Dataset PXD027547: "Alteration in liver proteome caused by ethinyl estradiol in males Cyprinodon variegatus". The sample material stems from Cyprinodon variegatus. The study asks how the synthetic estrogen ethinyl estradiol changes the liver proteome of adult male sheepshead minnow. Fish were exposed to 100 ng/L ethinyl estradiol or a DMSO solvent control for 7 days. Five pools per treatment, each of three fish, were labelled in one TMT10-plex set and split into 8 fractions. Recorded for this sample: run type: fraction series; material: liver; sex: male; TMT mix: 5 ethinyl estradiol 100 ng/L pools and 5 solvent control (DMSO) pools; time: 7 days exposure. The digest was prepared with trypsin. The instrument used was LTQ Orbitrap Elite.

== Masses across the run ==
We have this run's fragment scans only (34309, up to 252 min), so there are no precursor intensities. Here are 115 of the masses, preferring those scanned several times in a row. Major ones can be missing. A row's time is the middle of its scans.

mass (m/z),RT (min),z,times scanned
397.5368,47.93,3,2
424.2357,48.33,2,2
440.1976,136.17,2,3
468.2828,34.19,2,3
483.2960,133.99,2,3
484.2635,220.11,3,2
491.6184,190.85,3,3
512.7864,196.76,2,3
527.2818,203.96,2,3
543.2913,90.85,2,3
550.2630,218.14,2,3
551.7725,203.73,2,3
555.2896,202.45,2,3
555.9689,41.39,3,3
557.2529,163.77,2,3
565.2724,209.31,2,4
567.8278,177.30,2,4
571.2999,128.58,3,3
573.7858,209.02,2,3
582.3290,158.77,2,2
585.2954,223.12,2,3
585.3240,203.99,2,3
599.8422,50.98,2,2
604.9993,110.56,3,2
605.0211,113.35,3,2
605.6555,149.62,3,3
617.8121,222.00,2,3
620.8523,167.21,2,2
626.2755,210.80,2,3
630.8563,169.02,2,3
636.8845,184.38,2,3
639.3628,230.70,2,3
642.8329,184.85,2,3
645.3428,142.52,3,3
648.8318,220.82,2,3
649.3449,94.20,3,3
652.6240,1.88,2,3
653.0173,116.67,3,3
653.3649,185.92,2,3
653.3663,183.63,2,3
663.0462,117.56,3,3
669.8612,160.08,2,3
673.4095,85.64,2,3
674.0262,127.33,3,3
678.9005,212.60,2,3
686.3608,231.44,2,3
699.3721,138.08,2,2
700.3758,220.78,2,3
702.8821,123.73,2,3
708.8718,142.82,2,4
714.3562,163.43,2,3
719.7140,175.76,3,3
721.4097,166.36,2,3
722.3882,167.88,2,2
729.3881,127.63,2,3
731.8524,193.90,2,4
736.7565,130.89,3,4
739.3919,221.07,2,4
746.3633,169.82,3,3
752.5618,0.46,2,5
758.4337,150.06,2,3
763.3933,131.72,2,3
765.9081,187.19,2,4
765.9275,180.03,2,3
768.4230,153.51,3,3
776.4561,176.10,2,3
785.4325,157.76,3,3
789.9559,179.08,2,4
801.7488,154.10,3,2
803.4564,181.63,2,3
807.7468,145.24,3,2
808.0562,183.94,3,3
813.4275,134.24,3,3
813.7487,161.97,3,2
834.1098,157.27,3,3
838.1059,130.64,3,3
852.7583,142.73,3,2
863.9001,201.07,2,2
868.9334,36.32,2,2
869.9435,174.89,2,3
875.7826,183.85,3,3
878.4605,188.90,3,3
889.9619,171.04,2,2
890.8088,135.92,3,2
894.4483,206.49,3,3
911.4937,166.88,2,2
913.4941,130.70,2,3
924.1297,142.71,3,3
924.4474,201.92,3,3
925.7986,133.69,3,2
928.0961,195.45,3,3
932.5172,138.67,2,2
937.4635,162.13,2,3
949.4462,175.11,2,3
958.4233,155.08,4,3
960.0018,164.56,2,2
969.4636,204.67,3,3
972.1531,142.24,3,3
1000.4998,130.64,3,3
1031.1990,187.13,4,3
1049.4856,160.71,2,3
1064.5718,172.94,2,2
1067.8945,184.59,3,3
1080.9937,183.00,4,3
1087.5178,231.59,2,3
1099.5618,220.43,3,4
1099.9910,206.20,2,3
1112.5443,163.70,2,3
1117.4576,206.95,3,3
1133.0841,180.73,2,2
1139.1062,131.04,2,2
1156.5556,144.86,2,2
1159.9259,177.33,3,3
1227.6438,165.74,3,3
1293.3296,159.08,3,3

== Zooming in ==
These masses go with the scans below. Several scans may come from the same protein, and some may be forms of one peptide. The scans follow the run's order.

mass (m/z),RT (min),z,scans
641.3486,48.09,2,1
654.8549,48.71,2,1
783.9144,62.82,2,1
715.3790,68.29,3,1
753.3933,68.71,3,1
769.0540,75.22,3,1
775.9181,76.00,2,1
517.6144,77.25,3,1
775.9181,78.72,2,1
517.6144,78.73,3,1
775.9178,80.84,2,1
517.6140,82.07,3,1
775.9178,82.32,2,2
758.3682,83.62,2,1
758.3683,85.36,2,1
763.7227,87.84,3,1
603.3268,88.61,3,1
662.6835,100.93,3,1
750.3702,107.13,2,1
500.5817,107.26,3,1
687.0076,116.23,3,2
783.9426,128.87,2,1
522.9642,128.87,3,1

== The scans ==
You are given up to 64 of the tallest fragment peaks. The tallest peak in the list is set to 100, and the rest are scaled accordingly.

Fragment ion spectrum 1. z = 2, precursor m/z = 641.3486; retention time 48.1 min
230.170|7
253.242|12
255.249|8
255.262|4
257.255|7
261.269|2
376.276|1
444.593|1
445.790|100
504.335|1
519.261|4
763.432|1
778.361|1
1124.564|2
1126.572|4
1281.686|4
Putative IDs:
1) [TMT6plex]-SSDMQQK[TMT6plex] (confidence 0.50)
2) anything else (confidence 0.50)
Source protein: glutathione transferase (A0A3Q2FE54), if the peptide is right
Assigned peaks: 376.276 = y1, 504.335 = y2, 763.432 = y4, 519.261 = b3, 778.361 = b5, 1281.686 = precursor, 230.170 = tag ion

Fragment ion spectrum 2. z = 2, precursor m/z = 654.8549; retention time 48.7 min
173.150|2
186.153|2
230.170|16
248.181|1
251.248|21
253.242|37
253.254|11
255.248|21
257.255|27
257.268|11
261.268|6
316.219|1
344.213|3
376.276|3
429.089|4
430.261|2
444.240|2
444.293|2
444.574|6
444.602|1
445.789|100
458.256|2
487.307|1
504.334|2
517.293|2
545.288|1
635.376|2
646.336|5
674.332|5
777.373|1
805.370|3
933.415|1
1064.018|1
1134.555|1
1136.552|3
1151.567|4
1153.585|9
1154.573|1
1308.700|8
Putative IDs:
1) [TMT6plex]-NNSEMQK[TMT6plex] (confidence 0.90)
Source protein: glutathione transferase (A0A3Q2FE54)
Assigned peaks: 376.276 = y1, 504.334 = y2, 635.376 = y3, 344.213 = b1, 458.256 = b2, 545.288 = b3, 674.332 = b4, 805.370 = b5, 487.307 = y2-NH3, 316.219 = a1, 430.261 = a2, 517.293 = a3, 777.373 = a5, 646.336 = precursor-NH3 2+, 1308.700 = precursor, 230.170 = tag ion

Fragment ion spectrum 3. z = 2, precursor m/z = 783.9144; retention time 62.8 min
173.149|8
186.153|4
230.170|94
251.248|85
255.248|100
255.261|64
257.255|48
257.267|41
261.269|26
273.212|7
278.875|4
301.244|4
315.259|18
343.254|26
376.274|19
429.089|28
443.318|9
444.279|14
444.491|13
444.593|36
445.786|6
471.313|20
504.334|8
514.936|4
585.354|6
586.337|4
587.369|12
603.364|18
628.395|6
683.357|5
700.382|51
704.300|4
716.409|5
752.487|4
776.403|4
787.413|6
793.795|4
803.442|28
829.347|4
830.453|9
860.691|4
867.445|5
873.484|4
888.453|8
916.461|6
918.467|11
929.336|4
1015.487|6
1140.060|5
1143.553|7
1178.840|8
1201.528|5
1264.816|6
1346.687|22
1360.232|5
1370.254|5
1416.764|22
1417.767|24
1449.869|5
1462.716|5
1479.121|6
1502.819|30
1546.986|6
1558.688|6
Putative IDs:
1) [TMT6plex]-LQNN[Deamidated]SEM[Oxidation]QK[TMT6plex] (confidence 0.85)
2) [TMT6plex]-LQN[Deamidated]NSEM[Oxidation]QK[TMT6plex] (confidence 0.10)
Source protein: glutathione transferase (A0A3Q2FE54)
Assigned peaks (first sequence): 376.274 = y1, 504.334 = y2, 867.445 = y5, 343.254 = b1, 471.313 = b2, 585.354 = b3, 700.382 = b4, 787.413 = b5, 916.461 = b6, 587.369 = y3-CH4SO, 716.409 = y4-CH4SO, 803.442 = y5-CH4SO, 918.467 = y6-CH4SO, 683.357 = b4-NH3, 315.259 = a1, 443.318 = a2, 230.170 = tag ion

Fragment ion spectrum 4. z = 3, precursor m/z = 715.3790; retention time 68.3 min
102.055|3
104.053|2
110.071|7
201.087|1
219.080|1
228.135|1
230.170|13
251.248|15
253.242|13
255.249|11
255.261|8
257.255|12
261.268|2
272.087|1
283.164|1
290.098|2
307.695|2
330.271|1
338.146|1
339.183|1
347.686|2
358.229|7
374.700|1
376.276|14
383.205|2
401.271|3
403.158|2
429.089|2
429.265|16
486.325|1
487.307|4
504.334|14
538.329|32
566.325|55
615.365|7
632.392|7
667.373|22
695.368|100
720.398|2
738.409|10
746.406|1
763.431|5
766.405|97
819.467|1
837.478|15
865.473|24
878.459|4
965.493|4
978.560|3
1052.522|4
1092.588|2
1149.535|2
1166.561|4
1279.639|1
Putative IDs:
1) [TMT6plex]-QAHEAVLNSSDMQQK[TMT6plex] (confidence 0.99)
Source protein: glutathione transferase (A0A3Q2FE54)
Assigned peaks: 376.276 = y1, 504.334 = y2, 632.392 = y3, 763.431 = y4, 878.459 = y5, 965.493 = y6, 1052.522 = y7, 1166.561 = y8, 1279.639 = y9, 358.229 = b1, 429.265 = b2, 566.325 = b3, 695.368 = b4, 766.405 = b5, 865.473 = b6, 978.560 = b7, 486.325 = y2-H2O, 487.307 = y2-NH3, 615.365 = y3-NH3, 746.406 = y4-NH3, 1149.535 = y8-NH3, 339.183 = b4-H2O 2+, 374.700 = b5-H2O 2+, 401.271 = a2, 538.329 = a3, 667.373 = a4, 738.409 = a5, 837.478 = a6, 201.087 = int EA, 228.135 = int LN, 272.087 = int SSD-H2O, 290.098 = int SSD, 338.146 = int AHE, 102.055 = Imm-E, 104.053 = Imm-M, 110.071 = Imm-H, 230.170 = tag ion

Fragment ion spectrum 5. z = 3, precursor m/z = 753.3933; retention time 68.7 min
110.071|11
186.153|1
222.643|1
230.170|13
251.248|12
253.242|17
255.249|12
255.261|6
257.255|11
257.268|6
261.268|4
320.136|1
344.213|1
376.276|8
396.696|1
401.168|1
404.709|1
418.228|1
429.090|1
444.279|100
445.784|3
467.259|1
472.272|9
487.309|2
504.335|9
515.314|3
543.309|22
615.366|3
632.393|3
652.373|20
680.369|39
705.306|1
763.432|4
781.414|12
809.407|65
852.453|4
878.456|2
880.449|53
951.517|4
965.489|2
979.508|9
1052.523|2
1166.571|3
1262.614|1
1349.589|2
Relative to scan 4, the neutral mass is about 114.04 Da heavier. The peaks in common include scan 4's y1, y2, y3, y4, y5, y6, y7 and y8. Moved by the same mass: that scan's b1 to 472.272 (b2 here), b2 to 543.309 (b3 here), b3 to 680.369 (b4 here), b4 to 809.407 (b5 here), b5 to 880.449 (b6 here).
Putative IDs:
1) [TMT6plex]-NQAHEAVLNSSDMQQK[TMT6plex] (confidence 0.99)
Source protein: glutathione transferase (A0A3Q2FE54)
Assigned peaks: 376.276 = y1, 504.335 = y2, 632.393 = y3, 763.432 = y4, 878.456 = y5, 965.489 = y6, 1052.523 = y7, 1166.571 = y8, 344.213 = b1, 472.272 = b2, 543.309 = b3, 680.369 = b4, 809.407 = b5, 880.449 = b6, 979.508 = b7, 487.309 = y2-NH3, 615.366 = y3-NH3, 1262.614 = y9-NH3, 396.696 = b5-NH3 2+, 444.279 = a2, 515.314 = a3, 652.373 = a4, 781.414 = a5, 852.453 = a6, 951.517 = a7, 110.071 = Imm-H, 230.170 = tag ion

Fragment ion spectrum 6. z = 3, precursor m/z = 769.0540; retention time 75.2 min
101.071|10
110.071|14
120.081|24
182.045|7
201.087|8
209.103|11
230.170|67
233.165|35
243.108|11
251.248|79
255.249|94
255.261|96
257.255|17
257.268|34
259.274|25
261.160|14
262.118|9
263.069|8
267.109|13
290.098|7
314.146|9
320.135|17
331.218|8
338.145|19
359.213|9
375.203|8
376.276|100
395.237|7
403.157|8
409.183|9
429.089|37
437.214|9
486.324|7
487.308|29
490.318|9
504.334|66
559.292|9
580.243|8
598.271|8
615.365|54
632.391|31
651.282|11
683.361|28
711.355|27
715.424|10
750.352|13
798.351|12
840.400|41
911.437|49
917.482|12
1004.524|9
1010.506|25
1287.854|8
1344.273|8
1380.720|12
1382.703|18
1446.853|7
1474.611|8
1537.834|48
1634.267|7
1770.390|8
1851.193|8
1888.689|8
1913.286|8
Relative to scan 5, the neutral mass is about 46.98 Da heavier. The peaks in common include that scan's y1, y2 and y3.
Putative IDs:
1) LFNQAHEAVLNSSDM[Oxidation]QQK[TMT6plex] (confidence 0.99)
Source protein: glutathione transferase (A0A3Q2FE54)
Assigned peaks: 376.276 = y1, 504.334 = y2, 632.391 = y3, 261.160 = b2, 375.203 = b3, 711.355 = b6, 840.400 = b7, 911.437 = b8, 1010.506 = b9, 486.324 = y2-H2O, 487.308 = y2-NH3, 615.365 = y3-NH3, 1004.524 = y7-CH4SO, 233.165 = a2, 683.361 = a6, 290.098 = int SSD, 314.146 = int NQA, 320.135 = int AHE-H2O, 338.145 = int AHE, 409.183 = int AHEA, 437.214 = int HEAV, 101.071 = Imm-Q, 110.071 = Imm-H, 120.081 = Imm-F, 230.170 = tag ion

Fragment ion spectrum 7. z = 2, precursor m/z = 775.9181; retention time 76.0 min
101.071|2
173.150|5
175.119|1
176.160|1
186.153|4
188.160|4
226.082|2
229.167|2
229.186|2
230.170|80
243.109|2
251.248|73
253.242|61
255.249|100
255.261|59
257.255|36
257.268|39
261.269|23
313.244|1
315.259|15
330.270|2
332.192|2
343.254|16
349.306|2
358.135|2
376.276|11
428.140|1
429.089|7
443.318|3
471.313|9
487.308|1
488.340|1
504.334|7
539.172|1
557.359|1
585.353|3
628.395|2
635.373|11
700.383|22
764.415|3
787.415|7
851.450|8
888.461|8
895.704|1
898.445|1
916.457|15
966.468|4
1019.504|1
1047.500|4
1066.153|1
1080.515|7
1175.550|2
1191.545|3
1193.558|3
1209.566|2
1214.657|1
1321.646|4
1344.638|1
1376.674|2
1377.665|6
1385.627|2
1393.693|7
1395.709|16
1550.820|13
Against scan 3, this peptide measures about 15.99 Da lighter. Recurring here: that scan's b1, b2, b3, b4, b5, b6, y1 and y2. Moved by the same mass: scan 3's y5 to 851.450.
Putative IDs:
1) [TMT6plex]-LQNN[Deamidated]SEMQK[TMT6plex] (confidence 0.99)
Source protein: glutathione transferase (A0A3Q2FE54)
Assigned peaks: 376.276 = y1, 504.334 = y2, 635.373 = y3, 764.415 = y4, 851.450 = y5, 966.468 = y6, 1080.515 = y7, 343.254 = b1, 471.313 = b2, 585.353 = b3, 700.383 = b4, 787.415 = b5, 916.457 = b6, 1047.500 = b7, 1175.550 = b8, 487.308 = y2-NH3, 1191.545 = y8-NH3, 898.445 = b6-H2O, 315.259 = a1, 443.318 = a2, 557.359 = a3, 888.461 = a6, 1019.504 = a7, 1550.820 = precursor, 358.135 = int QNN[Deamidated], 101.071 = Imm-Q, 230.170 = tag ion

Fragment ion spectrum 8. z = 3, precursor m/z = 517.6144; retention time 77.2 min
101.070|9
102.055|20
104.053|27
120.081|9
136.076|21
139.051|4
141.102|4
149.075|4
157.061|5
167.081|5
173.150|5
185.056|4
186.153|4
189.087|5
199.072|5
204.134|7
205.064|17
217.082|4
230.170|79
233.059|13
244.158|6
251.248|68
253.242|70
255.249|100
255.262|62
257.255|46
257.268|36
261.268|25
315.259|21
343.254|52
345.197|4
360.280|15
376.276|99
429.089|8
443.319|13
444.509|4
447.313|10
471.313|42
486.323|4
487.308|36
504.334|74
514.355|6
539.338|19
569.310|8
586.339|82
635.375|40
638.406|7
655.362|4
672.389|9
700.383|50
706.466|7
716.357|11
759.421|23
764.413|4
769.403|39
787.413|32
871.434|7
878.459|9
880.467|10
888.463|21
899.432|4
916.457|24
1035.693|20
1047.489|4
The same neutral mass as scan 7, in a different charge state. A modification may sit on another residue here, which would move the fragments between the two sites. Shared peaks include that scan's b4, b5, b6, b7, y1, y2, y3 and y4.
Putative IDs:
1) [TMT6plex]-LQN[Deamidated]NSEMQK[TMT6plex] (confidence 0.98)
Source protein: glutathione transferase (A0A3Q2FE54)
Assigned peaks: 376.276 = y1, 504.334 = y2, 635.375 = y3, 764.413 = y4, 343.254 = b1, 471.313 = b2, 586.339 = b3, 700.383 = b4, 787.413 = b5, 916.457 = b6, 1047.489 = b7, 486.323 = y2-H2O, 487.308 = y2-NH3, 244.158 = y2-NH3 2+, 569.310 = b3-NH3, 769.403 = b5-H2O, 899.432 = b6-NH3, 315.259 = a1, 443.319 = a2, 672.389 = a4, 759.421 = a5, 888.463 = a6, 189.087 = int SE-CO, 199.072 = int SE-H2O, 217.082 = int SE, 101.070 = Imm-Q, 102.055 = Imm-E, 104.053 = Imm-M, 230.170 = tag ion

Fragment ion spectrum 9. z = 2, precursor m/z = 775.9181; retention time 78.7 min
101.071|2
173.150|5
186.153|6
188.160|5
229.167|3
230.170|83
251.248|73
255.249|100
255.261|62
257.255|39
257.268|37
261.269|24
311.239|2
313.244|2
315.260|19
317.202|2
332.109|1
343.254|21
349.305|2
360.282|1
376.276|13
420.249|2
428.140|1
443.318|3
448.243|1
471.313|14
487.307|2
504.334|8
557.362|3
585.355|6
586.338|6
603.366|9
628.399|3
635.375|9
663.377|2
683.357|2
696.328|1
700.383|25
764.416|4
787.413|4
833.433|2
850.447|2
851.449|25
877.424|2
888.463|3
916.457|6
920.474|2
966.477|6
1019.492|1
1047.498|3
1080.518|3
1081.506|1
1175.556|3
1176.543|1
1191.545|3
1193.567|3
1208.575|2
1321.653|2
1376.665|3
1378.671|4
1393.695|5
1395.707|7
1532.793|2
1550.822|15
Same precursor as scan 7, but 3 min later. Recurring here: that scan's b8, y1, y2, y3, y4, y5, y6 and y7.
Putative IDs:
1) [TMT6plex]-LQNN[Deamidated]SEMQK[TMT6plex] (confidence 0.99)
Source protein: glutathione transferase (A0A3Q2FE54)
Assigned peaks: 376.276 = y1, 504.334 = y2, 635.375 = y3, 764.416 = y4, 851.449 = y5, 966.477 = y6, 1080.518 = y7, 1208.575 = y8, 343.254 = b1, 471.313 = b2, 585.355 = b3, 700.383 = b4, 787.413 = b5, 916.457 = b6, 1047.498 = b7, 1175.556 = b8, 487.307 = y2-NH3, 833.433 = y5-H2O, 1191.545 = y8-NH3, 683.357 = b4-NH3, 315.260 = a1, 443.318 = a2, 557.362 = a3, 888.463 = a6, 1550.822 = precursor, 332.109 = int N[Deamidated]SE, 101.071 = Imm-Q, 230.170 = tag ion

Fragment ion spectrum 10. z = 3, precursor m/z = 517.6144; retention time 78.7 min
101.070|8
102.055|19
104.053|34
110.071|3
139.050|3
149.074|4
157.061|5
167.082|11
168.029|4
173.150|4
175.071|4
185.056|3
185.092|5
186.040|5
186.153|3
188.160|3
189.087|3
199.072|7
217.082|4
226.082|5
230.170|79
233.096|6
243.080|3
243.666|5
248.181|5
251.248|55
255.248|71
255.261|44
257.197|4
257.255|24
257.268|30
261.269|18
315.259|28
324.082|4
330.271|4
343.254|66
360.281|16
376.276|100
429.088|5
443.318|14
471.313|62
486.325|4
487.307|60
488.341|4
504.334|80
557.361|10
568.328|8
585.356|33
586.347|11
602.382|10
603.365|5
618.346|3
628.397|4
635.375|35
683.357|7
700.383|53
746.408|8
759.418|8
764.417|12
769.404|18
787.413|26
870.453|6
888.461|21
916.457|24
The same precursor as scan 8. A modification may sit on another residue here, which would move the fragments between the two sites. Shared peaks include that scan's b2, b4, b5, b6, y1, y2, y3 and y4.
Putative IDs:
1) [TMT6plex]-LQNN[Deamidated]SEMQK[TMT6plex] (confidence 0.95)
2) [TMT6plex]-LQN[Deamidated]NSEMQK[TMT6plex] (confidence 0.05)
Source protein: glutathione transferase (A0A3Q2FE54)
Assigned peaks (first sequence): 376.276 = y1, 504.334 = y2, 635.375 = y3, 764.417 = y4, 343.254 = b1, 471.313 = b2, 585.356 = b3, 700.383 = b4, 787.413 = b5, 916.457 = b6, 486.325 = y2-H2O, 487.307 = y2-NH3, 618.346 = y3-NH3, 746.408 = y4-H2O, 568.328 = b3-NH3, 683.357 = b4-NH3, 769.404 = b5-H2O, 315.259 = a1, 443.318 = a2, 557.361 = a3, 759.418 = a5, 888.461 = a6, 189.087 = int SE-CO, 199.072 = int SE-H2O, 217.082 = int SE, 101.070 = Imm-Q, 102.055 = Imm-E, 104.053 = Imm-M, 230.170 = tag ion

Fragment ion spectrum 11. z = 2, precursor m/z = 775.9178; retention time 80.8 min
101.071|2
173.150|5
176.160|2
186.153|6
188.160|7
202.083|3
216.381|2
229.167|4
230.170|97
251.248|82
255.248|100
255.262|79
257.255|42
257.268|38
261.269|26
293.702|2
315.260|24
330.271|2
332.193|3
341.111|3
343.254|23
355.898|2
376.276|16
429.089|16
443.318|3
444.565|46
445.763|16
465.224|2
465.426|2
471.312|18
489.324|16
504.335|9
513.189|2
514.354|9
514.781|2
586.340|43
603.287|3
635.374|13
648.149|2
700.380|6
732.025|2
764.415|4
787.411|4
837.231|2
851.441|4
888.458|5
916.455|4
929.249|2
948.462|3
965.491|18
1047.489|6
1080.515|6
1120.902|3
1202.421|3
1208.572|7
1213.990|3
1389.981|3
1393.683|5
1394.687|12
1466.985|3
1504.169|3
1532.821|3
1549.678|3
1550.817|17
The same neutral mass as scan 8, at another charge, but 4 min later. Shared peaks include that scan's b4, b5, b6, b7, y1, y2, y3 and y4.
Putative IDs:
1) [TMT6plex]-LQN[Deamidated]NSEMQK[TMT6plex] (confidence 0.99)
Source protein: glutathione transferase (A0A3Q2FE54)
Assigned peaks: 376.276 = y1, 504.335 = y2, 635.374 = y3, 764.415 = y4, 851.441 = y5, 965.491 = y6, 1080.515 = y7, 1208.572 = y8, 343.254 = b1, 471.312 = b2, 586.340 = b3, 700.380 = b4, 787.411 = b5, 916.455 = b6, 1047.489 = b7, 948.462 = y6-NH3, 315.260 = a1, 443.318 = a2, 888.458 = a6, 1550.817 = precursor, 101.071 = Imm-Q, 230.170 = tag ion

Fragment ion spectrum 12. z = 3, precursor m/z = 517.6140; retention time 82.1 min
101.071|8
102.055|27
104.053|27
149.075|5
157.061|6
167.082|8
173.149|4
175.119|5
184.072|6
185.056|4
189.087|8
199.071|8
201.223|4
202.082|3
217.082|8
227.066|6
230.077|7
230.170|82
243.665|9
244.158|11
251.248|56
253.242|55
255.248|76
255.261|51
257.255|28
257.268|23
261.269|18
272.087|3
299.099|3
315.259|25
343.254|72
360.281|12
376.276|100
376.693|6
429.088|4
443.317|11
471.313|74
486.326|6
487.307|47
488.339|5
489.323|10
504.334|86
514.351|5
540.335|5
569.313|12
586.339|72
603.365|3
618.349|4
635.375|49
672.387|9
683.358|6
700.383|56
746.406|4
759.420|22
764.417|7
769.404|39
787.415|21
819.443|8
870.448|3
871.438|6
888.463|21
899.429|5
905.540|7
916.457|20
Same neutral mass as scan 11, at another charge. Recurring here: that scan's b3, b4, b5, b6, y1, y2, y3 and y4.
Putative IDs:
1) [TMT6plex]-LQN[Deamidated]NSEMQK[TMT6plex] (confidence 0.98)
Source protein: glutathione transferase (A0A3Q2FE54)
Assigned peaks: 376.276 = y1, 504.334 = y2, 635.375 = y3, 764.417 = y4, 343.254 = b1, 471.313 = b2, 586.339 = b3, 700.383 = b4, 787.415 = b5, 916.457 = b6, 486.326 = y2-H2O, 487.307 = y2-NH3, 244.158 = y2-NH3 2+, 618.349 = y3-NH3, 746.406 = y4-H2O, 569.313 = b3-NH3, 683.358 = b4-NH3, 769.404 = b5-H2O, 899.429 = b6-NH3, 315.259 = a1, 443.317 = a2, 672.387 = a4, 759.420 = a5, 888.463 = a6, 184.072 = int NS-H2O, 189.087 = int SE-CO, 199.071 = int SE-H2O, 202.082 = int NS, 217.082 = int SE, 230.077 = int N[Deamidated]N, 101.071 = Imm-Q, 102.055 = Imm-E, 104.053 = Imm-M, 230.170 = tag ion

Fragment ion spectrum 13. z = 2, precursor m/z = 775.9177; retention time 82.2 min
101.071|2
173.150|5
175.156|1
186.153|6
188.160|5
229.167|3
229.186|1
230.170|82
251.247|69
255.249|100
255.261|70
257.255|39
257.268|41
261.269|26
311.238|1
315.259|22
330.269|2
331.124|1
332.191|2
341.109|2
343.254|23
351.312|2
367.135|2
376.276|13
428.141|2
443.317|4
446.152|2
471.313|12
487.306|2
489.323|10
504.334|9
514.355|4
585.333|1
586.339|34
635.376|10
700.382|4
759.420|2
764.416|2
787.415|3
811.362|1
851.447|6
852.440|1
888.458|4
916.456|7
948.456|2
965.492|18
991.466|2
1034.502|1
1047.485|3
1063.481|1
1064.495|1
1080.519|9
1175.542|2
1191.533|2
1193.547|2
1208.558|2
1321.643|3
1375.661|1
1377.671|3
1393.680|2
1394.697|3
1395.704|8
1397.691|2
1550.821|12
The same precursor as scan 11. Shared peaks include scan 11's b6, y1, y2, y3, y4, y5, y6 and y7.
Putative IDs:
1) [TMT6plex]-LQN[Deamidated]NSEMQK[TMT6plex] (confidence 0.99)
Source protein: glutathione transferase (A0A3Q2FE54)
Assigned peaks: 376.276 = y1, 504.334 = y2, 635.376 = y3, 764.416 = y4, 851.447 = y5, 965.492 = y6, 1080.519 = y7, 343.254 = b1, 471.313 = b2, 586.339 = b3, 700.382 = b4, 787.415 = b5, 916.456 = b6, 487.306 = y2-NH3, 315.259 = a1, 443.317 = a2, 759.420 = a5, 888.458 = a6, 1550.821 = precursor, 331.124 = int NSE, 446.152 = int N[Deamidated]NSE, 101.071 = Imm-Q, 230.170 = tag ion

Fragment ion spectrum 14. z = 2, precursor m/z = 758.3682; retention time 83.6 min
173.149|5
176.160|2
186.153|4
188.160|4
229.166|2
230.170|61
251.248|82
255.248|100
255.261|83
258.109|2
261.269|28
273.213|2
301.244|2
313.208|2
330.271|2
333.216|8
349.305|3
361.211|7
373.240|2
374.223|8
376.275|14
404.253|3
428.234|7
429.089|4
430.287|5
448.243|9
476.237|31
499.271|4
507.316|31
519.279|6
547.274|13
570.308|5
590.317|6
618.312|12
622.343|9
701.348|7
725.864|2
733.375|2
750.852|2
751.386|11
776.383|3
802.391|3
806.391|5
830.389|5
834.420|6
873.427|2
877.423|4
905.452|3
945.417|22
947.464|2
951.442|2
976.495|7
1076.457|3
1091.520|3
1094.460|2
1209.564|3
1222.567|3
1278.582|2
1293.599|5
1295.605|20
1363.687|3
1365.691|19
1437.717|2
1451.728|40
Putative IDs:
1) [TMT6plex]-MDAAM[Oxidation]EDMK[TMT6plex] (confidence 0.99)
Source protein: glutathione transferase (A0A3Q2FE54)
Assigned peaks: 376.275 = y1, 507.316 = y2, 622.343 = y3, 751.386 = y4, 361.211 = b1, 476.237 = b2, 547.274 = b3, 618.312 = b4, 733.375 = y4-H2O, 834.420 = y5-CH4SO, 951.442 = y6-H2O, 976.495 = y7-CH4SO, 1091.520 = y8-CH4SO, 701.348 = b5-CH4SO, 830.389 = b6-CH4SO, 945.417 = b7-CH4SO, 1076.457 = b8-CH4SO, 333.216 = a1, 448.243 = a2, 519.279 = a3, 590.317 = a4, 258.109 = int DAA, 230.170 = tag ion

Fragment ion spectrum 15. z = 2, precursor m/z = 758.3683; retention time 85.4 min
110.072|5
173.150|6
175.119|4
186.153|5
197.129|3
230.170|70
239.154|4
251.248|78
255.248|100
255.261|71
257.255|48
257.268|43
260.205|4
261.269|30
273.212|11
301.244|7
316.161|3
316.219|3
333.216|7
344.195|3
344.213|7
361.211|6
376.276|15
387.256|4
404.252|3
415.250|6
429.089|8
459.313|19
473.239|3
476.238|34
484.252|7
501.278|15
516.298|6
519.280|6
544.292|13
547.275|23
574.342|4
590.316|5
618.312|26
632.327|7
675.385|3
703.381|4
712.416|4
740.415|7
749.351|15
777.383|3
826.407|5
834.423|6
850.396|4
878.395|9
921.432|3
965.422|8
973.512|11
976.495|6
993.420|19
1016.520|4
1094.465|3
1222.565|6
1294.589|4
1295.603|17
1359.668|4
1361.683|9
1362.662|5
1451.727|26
The same precursor as scan 14, but 2 min later. A modification may sit on another residue here, which would move the fragments between the two sites. Shared peaks include scan 14's b1, b2, b3, b4 and y1.
Putative IDs:
1) [TMT6plex]-MDAAMEDM[Oxidation]K[TMT6plex] (confidence 0.99)
Source protein: glutathione transferase (A0A3Q2FE54)
Assigned peaks: 376.276 = y1, 361.211 = b1, 476.238 = b2, 547.275 = b3, 618.312 = b4, 749.351 = b5, 878.395 = b6, 993.420 = b7, 459.313 = y2-CH4SO, 574.342 = y3-CH4SO, 703.381 = y4-CH4SO, 834.423 = y5-CH4SO, 976.495 = y7-CH4SO, 333.216 = a1, 519.280 = a3, 590.316 = a4, 850.396 = a6, 965.422 = a7, 230.170 = tag ion

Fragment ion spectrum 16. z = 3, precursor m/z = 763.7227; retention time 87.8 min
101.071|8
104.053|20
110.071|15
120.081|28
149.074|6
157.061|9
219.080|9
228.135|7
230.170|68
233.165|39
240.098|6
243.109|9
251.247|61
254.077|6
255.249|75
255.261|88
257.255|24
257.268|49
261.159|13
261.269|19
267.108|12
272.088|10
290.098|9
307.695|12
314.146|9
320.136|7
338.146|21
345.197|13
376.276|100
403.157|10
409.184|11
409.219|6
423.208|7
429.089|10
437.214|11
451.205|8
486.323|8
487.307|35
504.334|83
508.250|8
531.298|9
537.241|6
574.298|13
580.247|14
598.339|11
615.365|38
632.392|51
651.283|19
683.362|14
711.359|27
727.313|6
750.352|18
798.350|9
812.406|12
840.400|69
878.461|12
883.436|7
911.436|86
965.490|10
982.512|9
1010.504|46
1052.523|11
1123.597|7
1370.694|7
Against scan 6, the neutral mass is about 15.99 Da lighter. Shared peaks include scan 6's b2, b6, b7, b8, b9, y1, y2 and y3.
Putative IDs:
1) LFNQAHEAVLNSSDMQQK[TMT6plex] (confidence 0.99)
Source protein: glutathione transferase (A0A3Q2FE54)
Assigned peaks: 376.276 = y1, 504.334 = y2, 632.392 = y3, 878.461 = y5, 965.490 = y6, 1052.523 = y7, 261.159 = b2, 574.298 = b5, 711.359 = b6, 840.400 = b7, 911.436 = b8, 1010.504 = b9, 1123.597 = b10, 486.323 = y2-H2O, 487.307 = y2-NH3, 615.365 = y3-NH3, 233.165 = a2, 683.362 = a6, 812.406 = a7, 883.436 = a8, 982.512 = a9, 228.135 = int LN, 243.109 = int NQ, 267.108 = int HE, 272.088 = int SSD-H2O, 290.098 = int SSD, 314.146 = int NQA, 320.136 = int AHE-H2O, 338.146 = int AHE, 409.184 = int AHEA, 437.214 = int HEAV, 451.205 = int NQAH, 101.071 = Imm-Q, 104.053 = Imm-M, 110.071 = Imm-H, 120.081 = Imm-F, 230.170 = tag ion

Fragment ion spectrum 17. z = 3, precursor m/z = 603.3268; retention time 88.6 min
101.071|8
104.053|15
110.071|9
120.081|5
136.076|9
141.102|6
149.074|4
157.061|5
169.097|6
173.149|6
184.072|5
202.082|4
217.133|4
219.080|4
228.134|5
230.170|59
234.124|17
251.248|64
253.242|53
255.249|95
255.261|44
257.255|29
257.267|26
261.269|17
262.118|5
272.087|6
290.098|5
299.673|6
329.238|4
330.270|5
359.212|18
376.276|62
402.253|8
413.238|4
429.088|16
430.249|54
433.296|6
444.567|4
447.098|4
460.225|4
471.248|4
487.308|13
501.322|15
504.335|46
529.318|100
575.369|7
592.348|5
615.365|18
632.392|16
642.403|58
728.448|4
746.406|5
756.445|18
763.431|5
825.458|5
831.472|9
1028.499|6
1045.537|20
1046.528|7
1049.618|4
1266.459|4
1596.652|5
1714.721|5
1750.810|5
Compared with scan 4, this peptide measures about 336.16 Da lighter. The peaks in common include that scan's y1, y2, y3 and y4. Moved by the same mass: that scan's b4 to 359.212 (b1 here), b5 to 430.249 (b2 here), b6 to 529.318 (b3 here), b7 to 642.403 (b4 here).
Putative IDs:
1) [TMT6plex]-EAVLNSSDMQQK[TMT6plex] (confidence 0.99)
Source protein: glutathione transferase (A0A3Q2FE54)
Assigned peaks: 376.276 = y1, 504.335 = y2, 632.392 = y3, 763.431 = y4, 359.212 = b1, 430.249 = b2, 529.318 = b3, 642.403 = b4, 756.445 = b5, 1045.537 = b8, 487.308 = y2-NH3, 615.365 = y3-NH3, 746.406 = y4-NH3, 825.458 = b6-H2O, 1028.499 = b8-NH3, 402.253 = a2, 501.322 = a3, 728.448 = a5, 184.072 = int NS-H2O, 202.082 = int NS, 228.134 = int LN, 272.087 = int SSD-H2O, 290.098 = int SSD, 101.071 = Imm-Q, 104.053 = Imm-M, 230.170 = tag ion

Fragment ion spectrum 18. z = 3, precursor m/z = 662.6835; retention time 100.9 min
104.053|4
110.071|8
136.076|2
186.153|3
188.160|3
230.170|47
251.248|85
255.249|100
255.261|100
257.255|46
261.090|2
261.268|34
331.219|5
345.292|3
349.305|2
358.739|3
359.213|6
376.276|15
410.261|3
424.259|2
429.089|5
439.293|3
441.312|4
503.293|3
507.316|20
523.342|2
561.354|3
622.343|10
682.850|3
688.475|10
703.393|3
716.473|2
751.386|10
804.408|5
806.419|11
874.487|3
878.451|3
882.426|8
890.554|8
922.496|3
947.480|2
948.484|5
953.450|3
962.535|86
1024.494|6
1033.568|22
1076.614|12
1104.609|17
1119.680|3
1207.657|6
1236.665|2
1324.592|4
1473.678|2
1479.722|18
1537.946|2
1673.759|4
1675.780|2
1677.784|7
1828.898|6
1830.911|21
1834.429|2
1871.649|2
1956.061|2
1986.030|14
Compared with scan 14, the neutral mass is about 470.31 Da heavier. Recurring here: scan 14's y1, y2, y3 and y4.
Putative IDs:
1) [TMT6plex]-EK[TMT6plex]MDAAMEDMK[TMT6plex] (confidence 0.99)
Source protein: glutathione transferase (A0A3Q2FE54)
Assigned peaks: 376.276 = y1, 507.316 = y2, 622.343 = y3, 751.386 = y4, 882.426 = y5, 1024.494 = y7, 359.213 = b1, 716.473 = b2, 358.739 = b2 2+, 424.259 = b3 2+, 962.535 = b4, 1033.568 = b5, 1104.609 = b6, 682.850 = b8 2+, 1479.722 = b9, 331.219 = a1, 688.475 = a2, 1076.614 = a6, 1986.030 = precursor, 104.053 = Imm-M, 230.170 = tag ion

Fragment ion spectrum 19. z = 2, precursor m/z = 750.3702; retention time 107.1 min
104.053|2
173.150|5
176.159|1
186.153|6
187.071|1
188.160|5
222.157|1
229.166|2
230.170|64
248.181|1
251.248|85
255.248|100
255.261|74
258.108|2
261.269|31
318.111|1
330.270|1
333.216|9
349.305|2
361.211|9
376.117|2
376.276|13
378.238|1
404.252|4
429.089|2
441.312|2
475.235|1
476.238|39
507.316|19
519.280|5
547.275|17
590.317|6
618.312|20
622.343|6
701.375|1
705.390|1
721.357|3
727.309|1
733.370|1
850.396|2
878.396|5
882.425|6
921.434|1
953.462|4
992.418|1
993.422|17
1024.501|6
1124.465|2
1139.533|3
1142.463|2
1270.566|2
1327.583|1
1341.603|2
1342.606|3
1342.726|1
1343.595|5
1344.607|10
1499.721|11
Compared with scan 14, this peptide measures about 16.00 Da lighter. The peaks in common include that scan's b1, b2, b3, b4, y1, y2 and y3.
Putative IDs:
1) [TMT6plex]-MDAAMEDMK[TMT6plex] (confidence 0.99)
Source protein: glutathione transferase (A0A3Q2FE54)
Assigned peaks: 376.276 = y1, 507.316 = y2, 622.343 = y3, 882.425 = y5, 953.462 = y6, 1024.501 = y7, 1139.533 = y8, 361.211 = b1, 476.238 = b2, 547.275 = b3, 618.312 = b4, 878.396 = b6, 993.422 = b7, 1124.465 = b8, 733.370 = y4-H2O, 333.216 = a1, 519.280 = a3, 590.317 = a4, 850.396 = a6, 1499.721 = precursor, 258.108 = int DAA, 376.117 = int MED, 104.053 = Imm-M, 230.170 = tag ion

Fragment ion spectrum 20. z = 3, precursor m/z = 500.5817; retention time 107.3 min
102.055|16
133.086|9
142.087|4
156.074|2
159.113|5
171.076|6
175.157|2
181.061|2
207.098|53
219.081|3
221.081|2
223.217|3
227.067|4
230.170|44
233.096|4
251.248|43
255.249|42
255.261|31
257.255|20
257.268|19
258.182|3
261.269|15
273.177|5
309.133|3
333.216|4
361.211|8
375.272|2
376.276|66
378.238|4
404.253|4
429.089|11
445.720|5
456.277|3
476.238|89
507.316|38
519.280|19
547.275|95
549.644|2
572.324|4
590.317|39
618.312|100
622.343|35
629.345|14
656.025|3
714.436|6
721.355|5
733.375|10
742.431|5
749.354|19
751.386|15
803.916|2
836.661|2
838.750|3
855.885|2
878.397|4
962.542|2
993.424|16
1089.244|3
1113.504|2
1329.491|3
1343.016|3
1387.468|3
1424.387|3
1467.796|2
The same neutral mass as scan 19, at another charge and at about the same time. The peaks in common include that scan's b2, b3, b4, b6, b7, y1, y2 and y3.
Putative IDs:
1) [TMT6plex]-MDAAMEDMK[TMT6plex] (confidence 0.99)
Source protein: glutathione transferase (A0A3Q2FE54)
Assigned peaks: 376.276 = y1, 507.316 = y2, 622.343 = y3, 751.386 = y4, 361.211 = b1, 476.238 = b2, 547.275 = b3, 618.312 = b4, 749.354 = b5, 878.397 = b6, 993.424 = b7, 733.375 = y4-H2O, 333.216 = a1, 519.280 = a3, 590.317 = a4, 721.355 = a5, 102.055 = Imm-E, 230.170 = tag ion

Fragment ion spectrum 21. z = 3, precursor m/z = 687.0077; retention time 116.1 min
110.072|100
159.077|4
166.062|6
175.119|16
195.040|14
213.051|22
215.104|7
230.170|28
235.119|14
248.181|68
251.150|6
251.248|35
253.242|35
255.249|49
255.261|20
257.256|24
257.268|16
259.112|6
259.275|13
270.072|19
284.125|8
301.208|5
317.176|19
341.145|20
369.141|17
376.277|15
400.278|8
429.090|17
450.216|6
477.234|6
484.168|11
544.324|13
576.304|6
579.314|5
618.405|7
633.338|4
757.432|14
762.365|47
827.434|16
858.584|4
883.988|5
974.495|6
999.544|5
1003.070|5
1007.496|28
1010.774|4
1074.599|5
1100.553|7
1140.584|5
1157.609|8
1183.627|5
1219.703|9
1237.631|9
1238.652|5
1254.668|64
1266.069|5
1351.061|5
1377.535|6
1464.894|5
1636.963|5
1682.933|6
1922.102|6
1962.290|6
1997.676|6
Putative IDs:
1) [TMT6plex]-C[Carbamidomethyl]SVADHWFPADLQQR (confidence 0.99)
Source protein: glutathione transferase (A0A3Q2FE54)
Assigned peaks: 175.119 = y1, 544.324 = y4, 827.434 = y7, 974.495 = y8, 477.234 = b2, 576.304 = b3, 762.365 = b5, 450.216 = b6 2+, 284.125 = int PAD, 110.072 = Imm-H, 230.170 = tag ion

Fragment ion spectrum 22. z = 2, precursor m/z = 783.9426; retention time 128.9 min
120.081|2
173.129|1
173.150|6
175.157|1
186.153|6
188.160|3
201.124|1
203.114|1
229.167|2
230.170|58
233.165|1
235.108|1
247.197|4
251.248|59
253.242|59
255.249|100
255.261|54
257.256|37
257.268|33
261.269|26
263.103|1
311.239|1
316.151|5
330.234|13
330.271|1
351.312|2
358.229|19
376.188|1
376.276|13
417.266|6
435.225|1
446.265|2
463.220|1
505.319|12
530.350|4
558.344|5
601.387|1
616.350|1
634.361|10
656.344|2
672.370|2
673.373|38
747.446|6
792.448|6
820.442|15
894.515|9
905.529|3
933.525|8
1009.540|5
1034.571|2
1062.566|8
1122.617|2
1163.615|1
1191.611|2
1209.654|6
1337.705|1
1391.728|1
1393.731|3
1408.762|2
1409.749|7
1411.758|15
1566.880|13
Putative IDs:
1) [TMT6plex]-QSLDFLEEK[TMT6plex] (confidence 0.99)
Source protein: glutathione transferase (A0A3Q2FE54)
Assigned peaks: 376.276 = y1, 505.319 = y2, 634.361 = y3, 747.446 = y4, 894.515 = y5, 1009.540 = y6, 1122.617 = y7, 1209.654 = y8, 358.229 = b1, 558.344 = b3, 673.373 = b4, 820.442 = b5, 933.525 = b6, 1062.566 = b7, 1191.611 = b8, 616.350 = y3-H2O, 656.344 = b4-NH3, 330.234 = a1, 417.266 = a2, 530.350 = a3, 792.448 = a5, 905.529 = a6, 1034.571 = a7, 1163.615 = a8, 1566.880 = precursor, 316.151 = int SLD, 376.188 = int LDF, 463.220 = int SLDF, 120.081 = Imm-F, 230.170 = tag ion

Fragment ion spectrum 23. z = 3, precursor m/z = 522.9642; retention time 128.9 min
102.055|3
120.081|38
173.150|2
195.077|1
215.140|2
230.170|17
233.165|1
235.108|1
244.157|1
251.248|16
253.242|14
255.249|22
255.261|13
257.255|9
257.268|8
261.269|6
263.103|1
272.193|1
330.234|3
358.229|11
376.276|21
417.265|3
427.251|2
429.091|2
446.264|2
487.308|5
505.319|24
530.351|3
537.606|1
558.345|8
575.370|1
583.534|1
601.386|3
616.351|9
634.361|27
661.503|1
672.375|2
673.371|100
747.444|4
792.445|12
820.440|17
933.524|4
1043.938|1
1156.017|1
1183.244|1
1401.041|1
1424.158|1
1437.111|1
The same neutral mass as scan 22, at another charge and at about the same time. Shared peaks include scan 22's b3, b4, b5, b6, y1, y2, y3 and y4.
Putative IDs:
1) [TMT6plex]-QSLDFLEEK[TMT6plex] (confidence 0.99)
Source protein: glutathione transferase (A0A3Q2FE54)
Assigned peaks: 376.276 = y1, 505.319 = y2, 634.361 = y3, 747.444 = y4, 358.229 = b1, 558.345 = b3, 673.371 = b4, 820.440 = b5, 933.524 = b6, 487.308 = y2-H2O, 244.157 = y2-H2O 2+, 616.351 = y3-H2O, 427.251 = b2-H2O, 330.234 = a1, 417.265 = a2, 530.351 = a3, 792.445 = a5, 235.108 = int DF-CO, 263.103 = int DF, 102.055 = Imm-E, 120.081 = Imm-F, 230.170 = tag ion

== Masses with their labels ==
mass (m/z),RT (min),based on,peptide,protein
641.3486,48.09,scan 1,[TMT6plex]-SSDMQQK[TMT6plex] (uncertain),"glutathione transferase (A0A3Q2FE54), if the peptide is right"
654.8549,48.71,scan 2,[TMT6plex]-NNSEMQK[TMT6plex],glutathione transferase (A0A3Q2FE54)
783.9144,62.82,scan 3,[TMT6plex]-LQNN[Deamidated]SEM[Oxidation]QK[TMT6plex] (site uncertain),glutathione transferase (A0A3Q2FE54)
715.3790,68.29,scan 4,[TMT6plex]-QAHEAVLNSSDMQQK[TMT6plex],glutathione transferase (A0A3Q2FE54)
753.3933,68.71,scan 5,[TMT6plex]-NQAHEAVLNSSDMQQK[TMT6plex],glutathione transferase (A0A3Q2FE54)
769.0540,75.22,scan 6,LFNQAHEAVLNSSDM[Oxidation]QQK[TMT6plex],glutathione transferase (A0A3Q2FE54)
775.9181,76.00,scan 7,[TMT6plex]-LQNN[Deamidated]SEMQK[TMT6plex],glutathione transferase (A0A3Q2FE54)
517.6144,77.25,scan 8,[TMT6plex]-LQN[Deamidated]NSEMQK[TMT6plex],glutathione transferase (A0A3Q2FE54)
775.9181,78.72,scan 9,[TMT6plex]-LQNN[Deamidated]SEMQK[TMT6plex],glutathione transferase (A0A3Q2FE54)
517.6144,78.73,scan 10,[TMT6plex]-LQNN[Deamidated]SEMQK[TMT6plex] (site uncertain),glutathione transferase (A0A3Q2FE54)
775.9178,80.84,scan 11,[TMT6plex]-LQN[Deamidated]NSEMQK[TMT6plex],glutathione transferase (A0A3Q2FE54)
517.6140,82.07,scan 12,[TMT6plex]-LQN[Deamidated]NSEMQK[TMT6plex],glutathione transferase (A0A3Q2FE54)
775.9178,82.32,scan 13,[TMT6plex]-LQN[Deamidated]NSEMQK[TMT6plex],glutathione transferase (A0A3Q2FE54)
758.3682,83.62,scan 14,[TMT6plex]-MDAAM[Oxidation]EDMK[TMT6plex],glutathione transferase (A0A3Q2FE54)
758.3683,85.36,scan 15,[TMT6plex]-MDAAMEDM[Oxidation]K[TMT6plex],glutathione transferase (A0A3Q2FE54)
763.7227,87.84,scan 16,LFNQAHEAVLNSSDMQQK[TMT6plex],glutathione transferase (A0A3Q2FE54)
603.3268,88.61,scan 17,[TMT6plex]-EAVLNSSDMQQK[TMT6plex],glutathione transferase (A0A3Q2FE54)
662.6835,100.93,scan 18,[TMT6plex]-EK[TMT6plex]MDAAMEDMK[TMT6plex],glutathione transferase (A0A3Q2FE54)
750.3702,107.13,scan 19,[TMT6plex]-MDAAMEDMK[TMT6plex],glutathione transferase (A0A3Q2FE54)
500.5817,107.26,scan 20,[TMT6plex]-MDAAMEDMK[TMT6plex],glutathione transferase (A0A3Q2FE54)
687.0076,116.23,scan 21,[TMT6plex]-C[Carbamidomethyl]SVADHWFPADLQQR,glutathione transferase (A0A3Q2FE54)
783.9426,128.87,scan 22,[TMT6plex]-QSLDFLEEK[TMT6plex],glutathione transferase (A0A3Q2FE54)
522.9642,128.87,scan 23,[TMT6plex]-QSLDFLEEK[TMT6plex],glutathione transferase (A0A3Q2FE54)

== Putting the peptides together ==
- Scans 2, 3, 4, 5, 6, 7, 8, 9, 10, 11, 12, 13, 14, 15, 16, 17, 18, 19, 20, 21, 22 and 23: 10 peptides of glutathione transferase (A0A3Q2FE54). These scans cover residues 77-91, 130-149 and 205-231 of its 241 residues. Scan 1 may belong here too.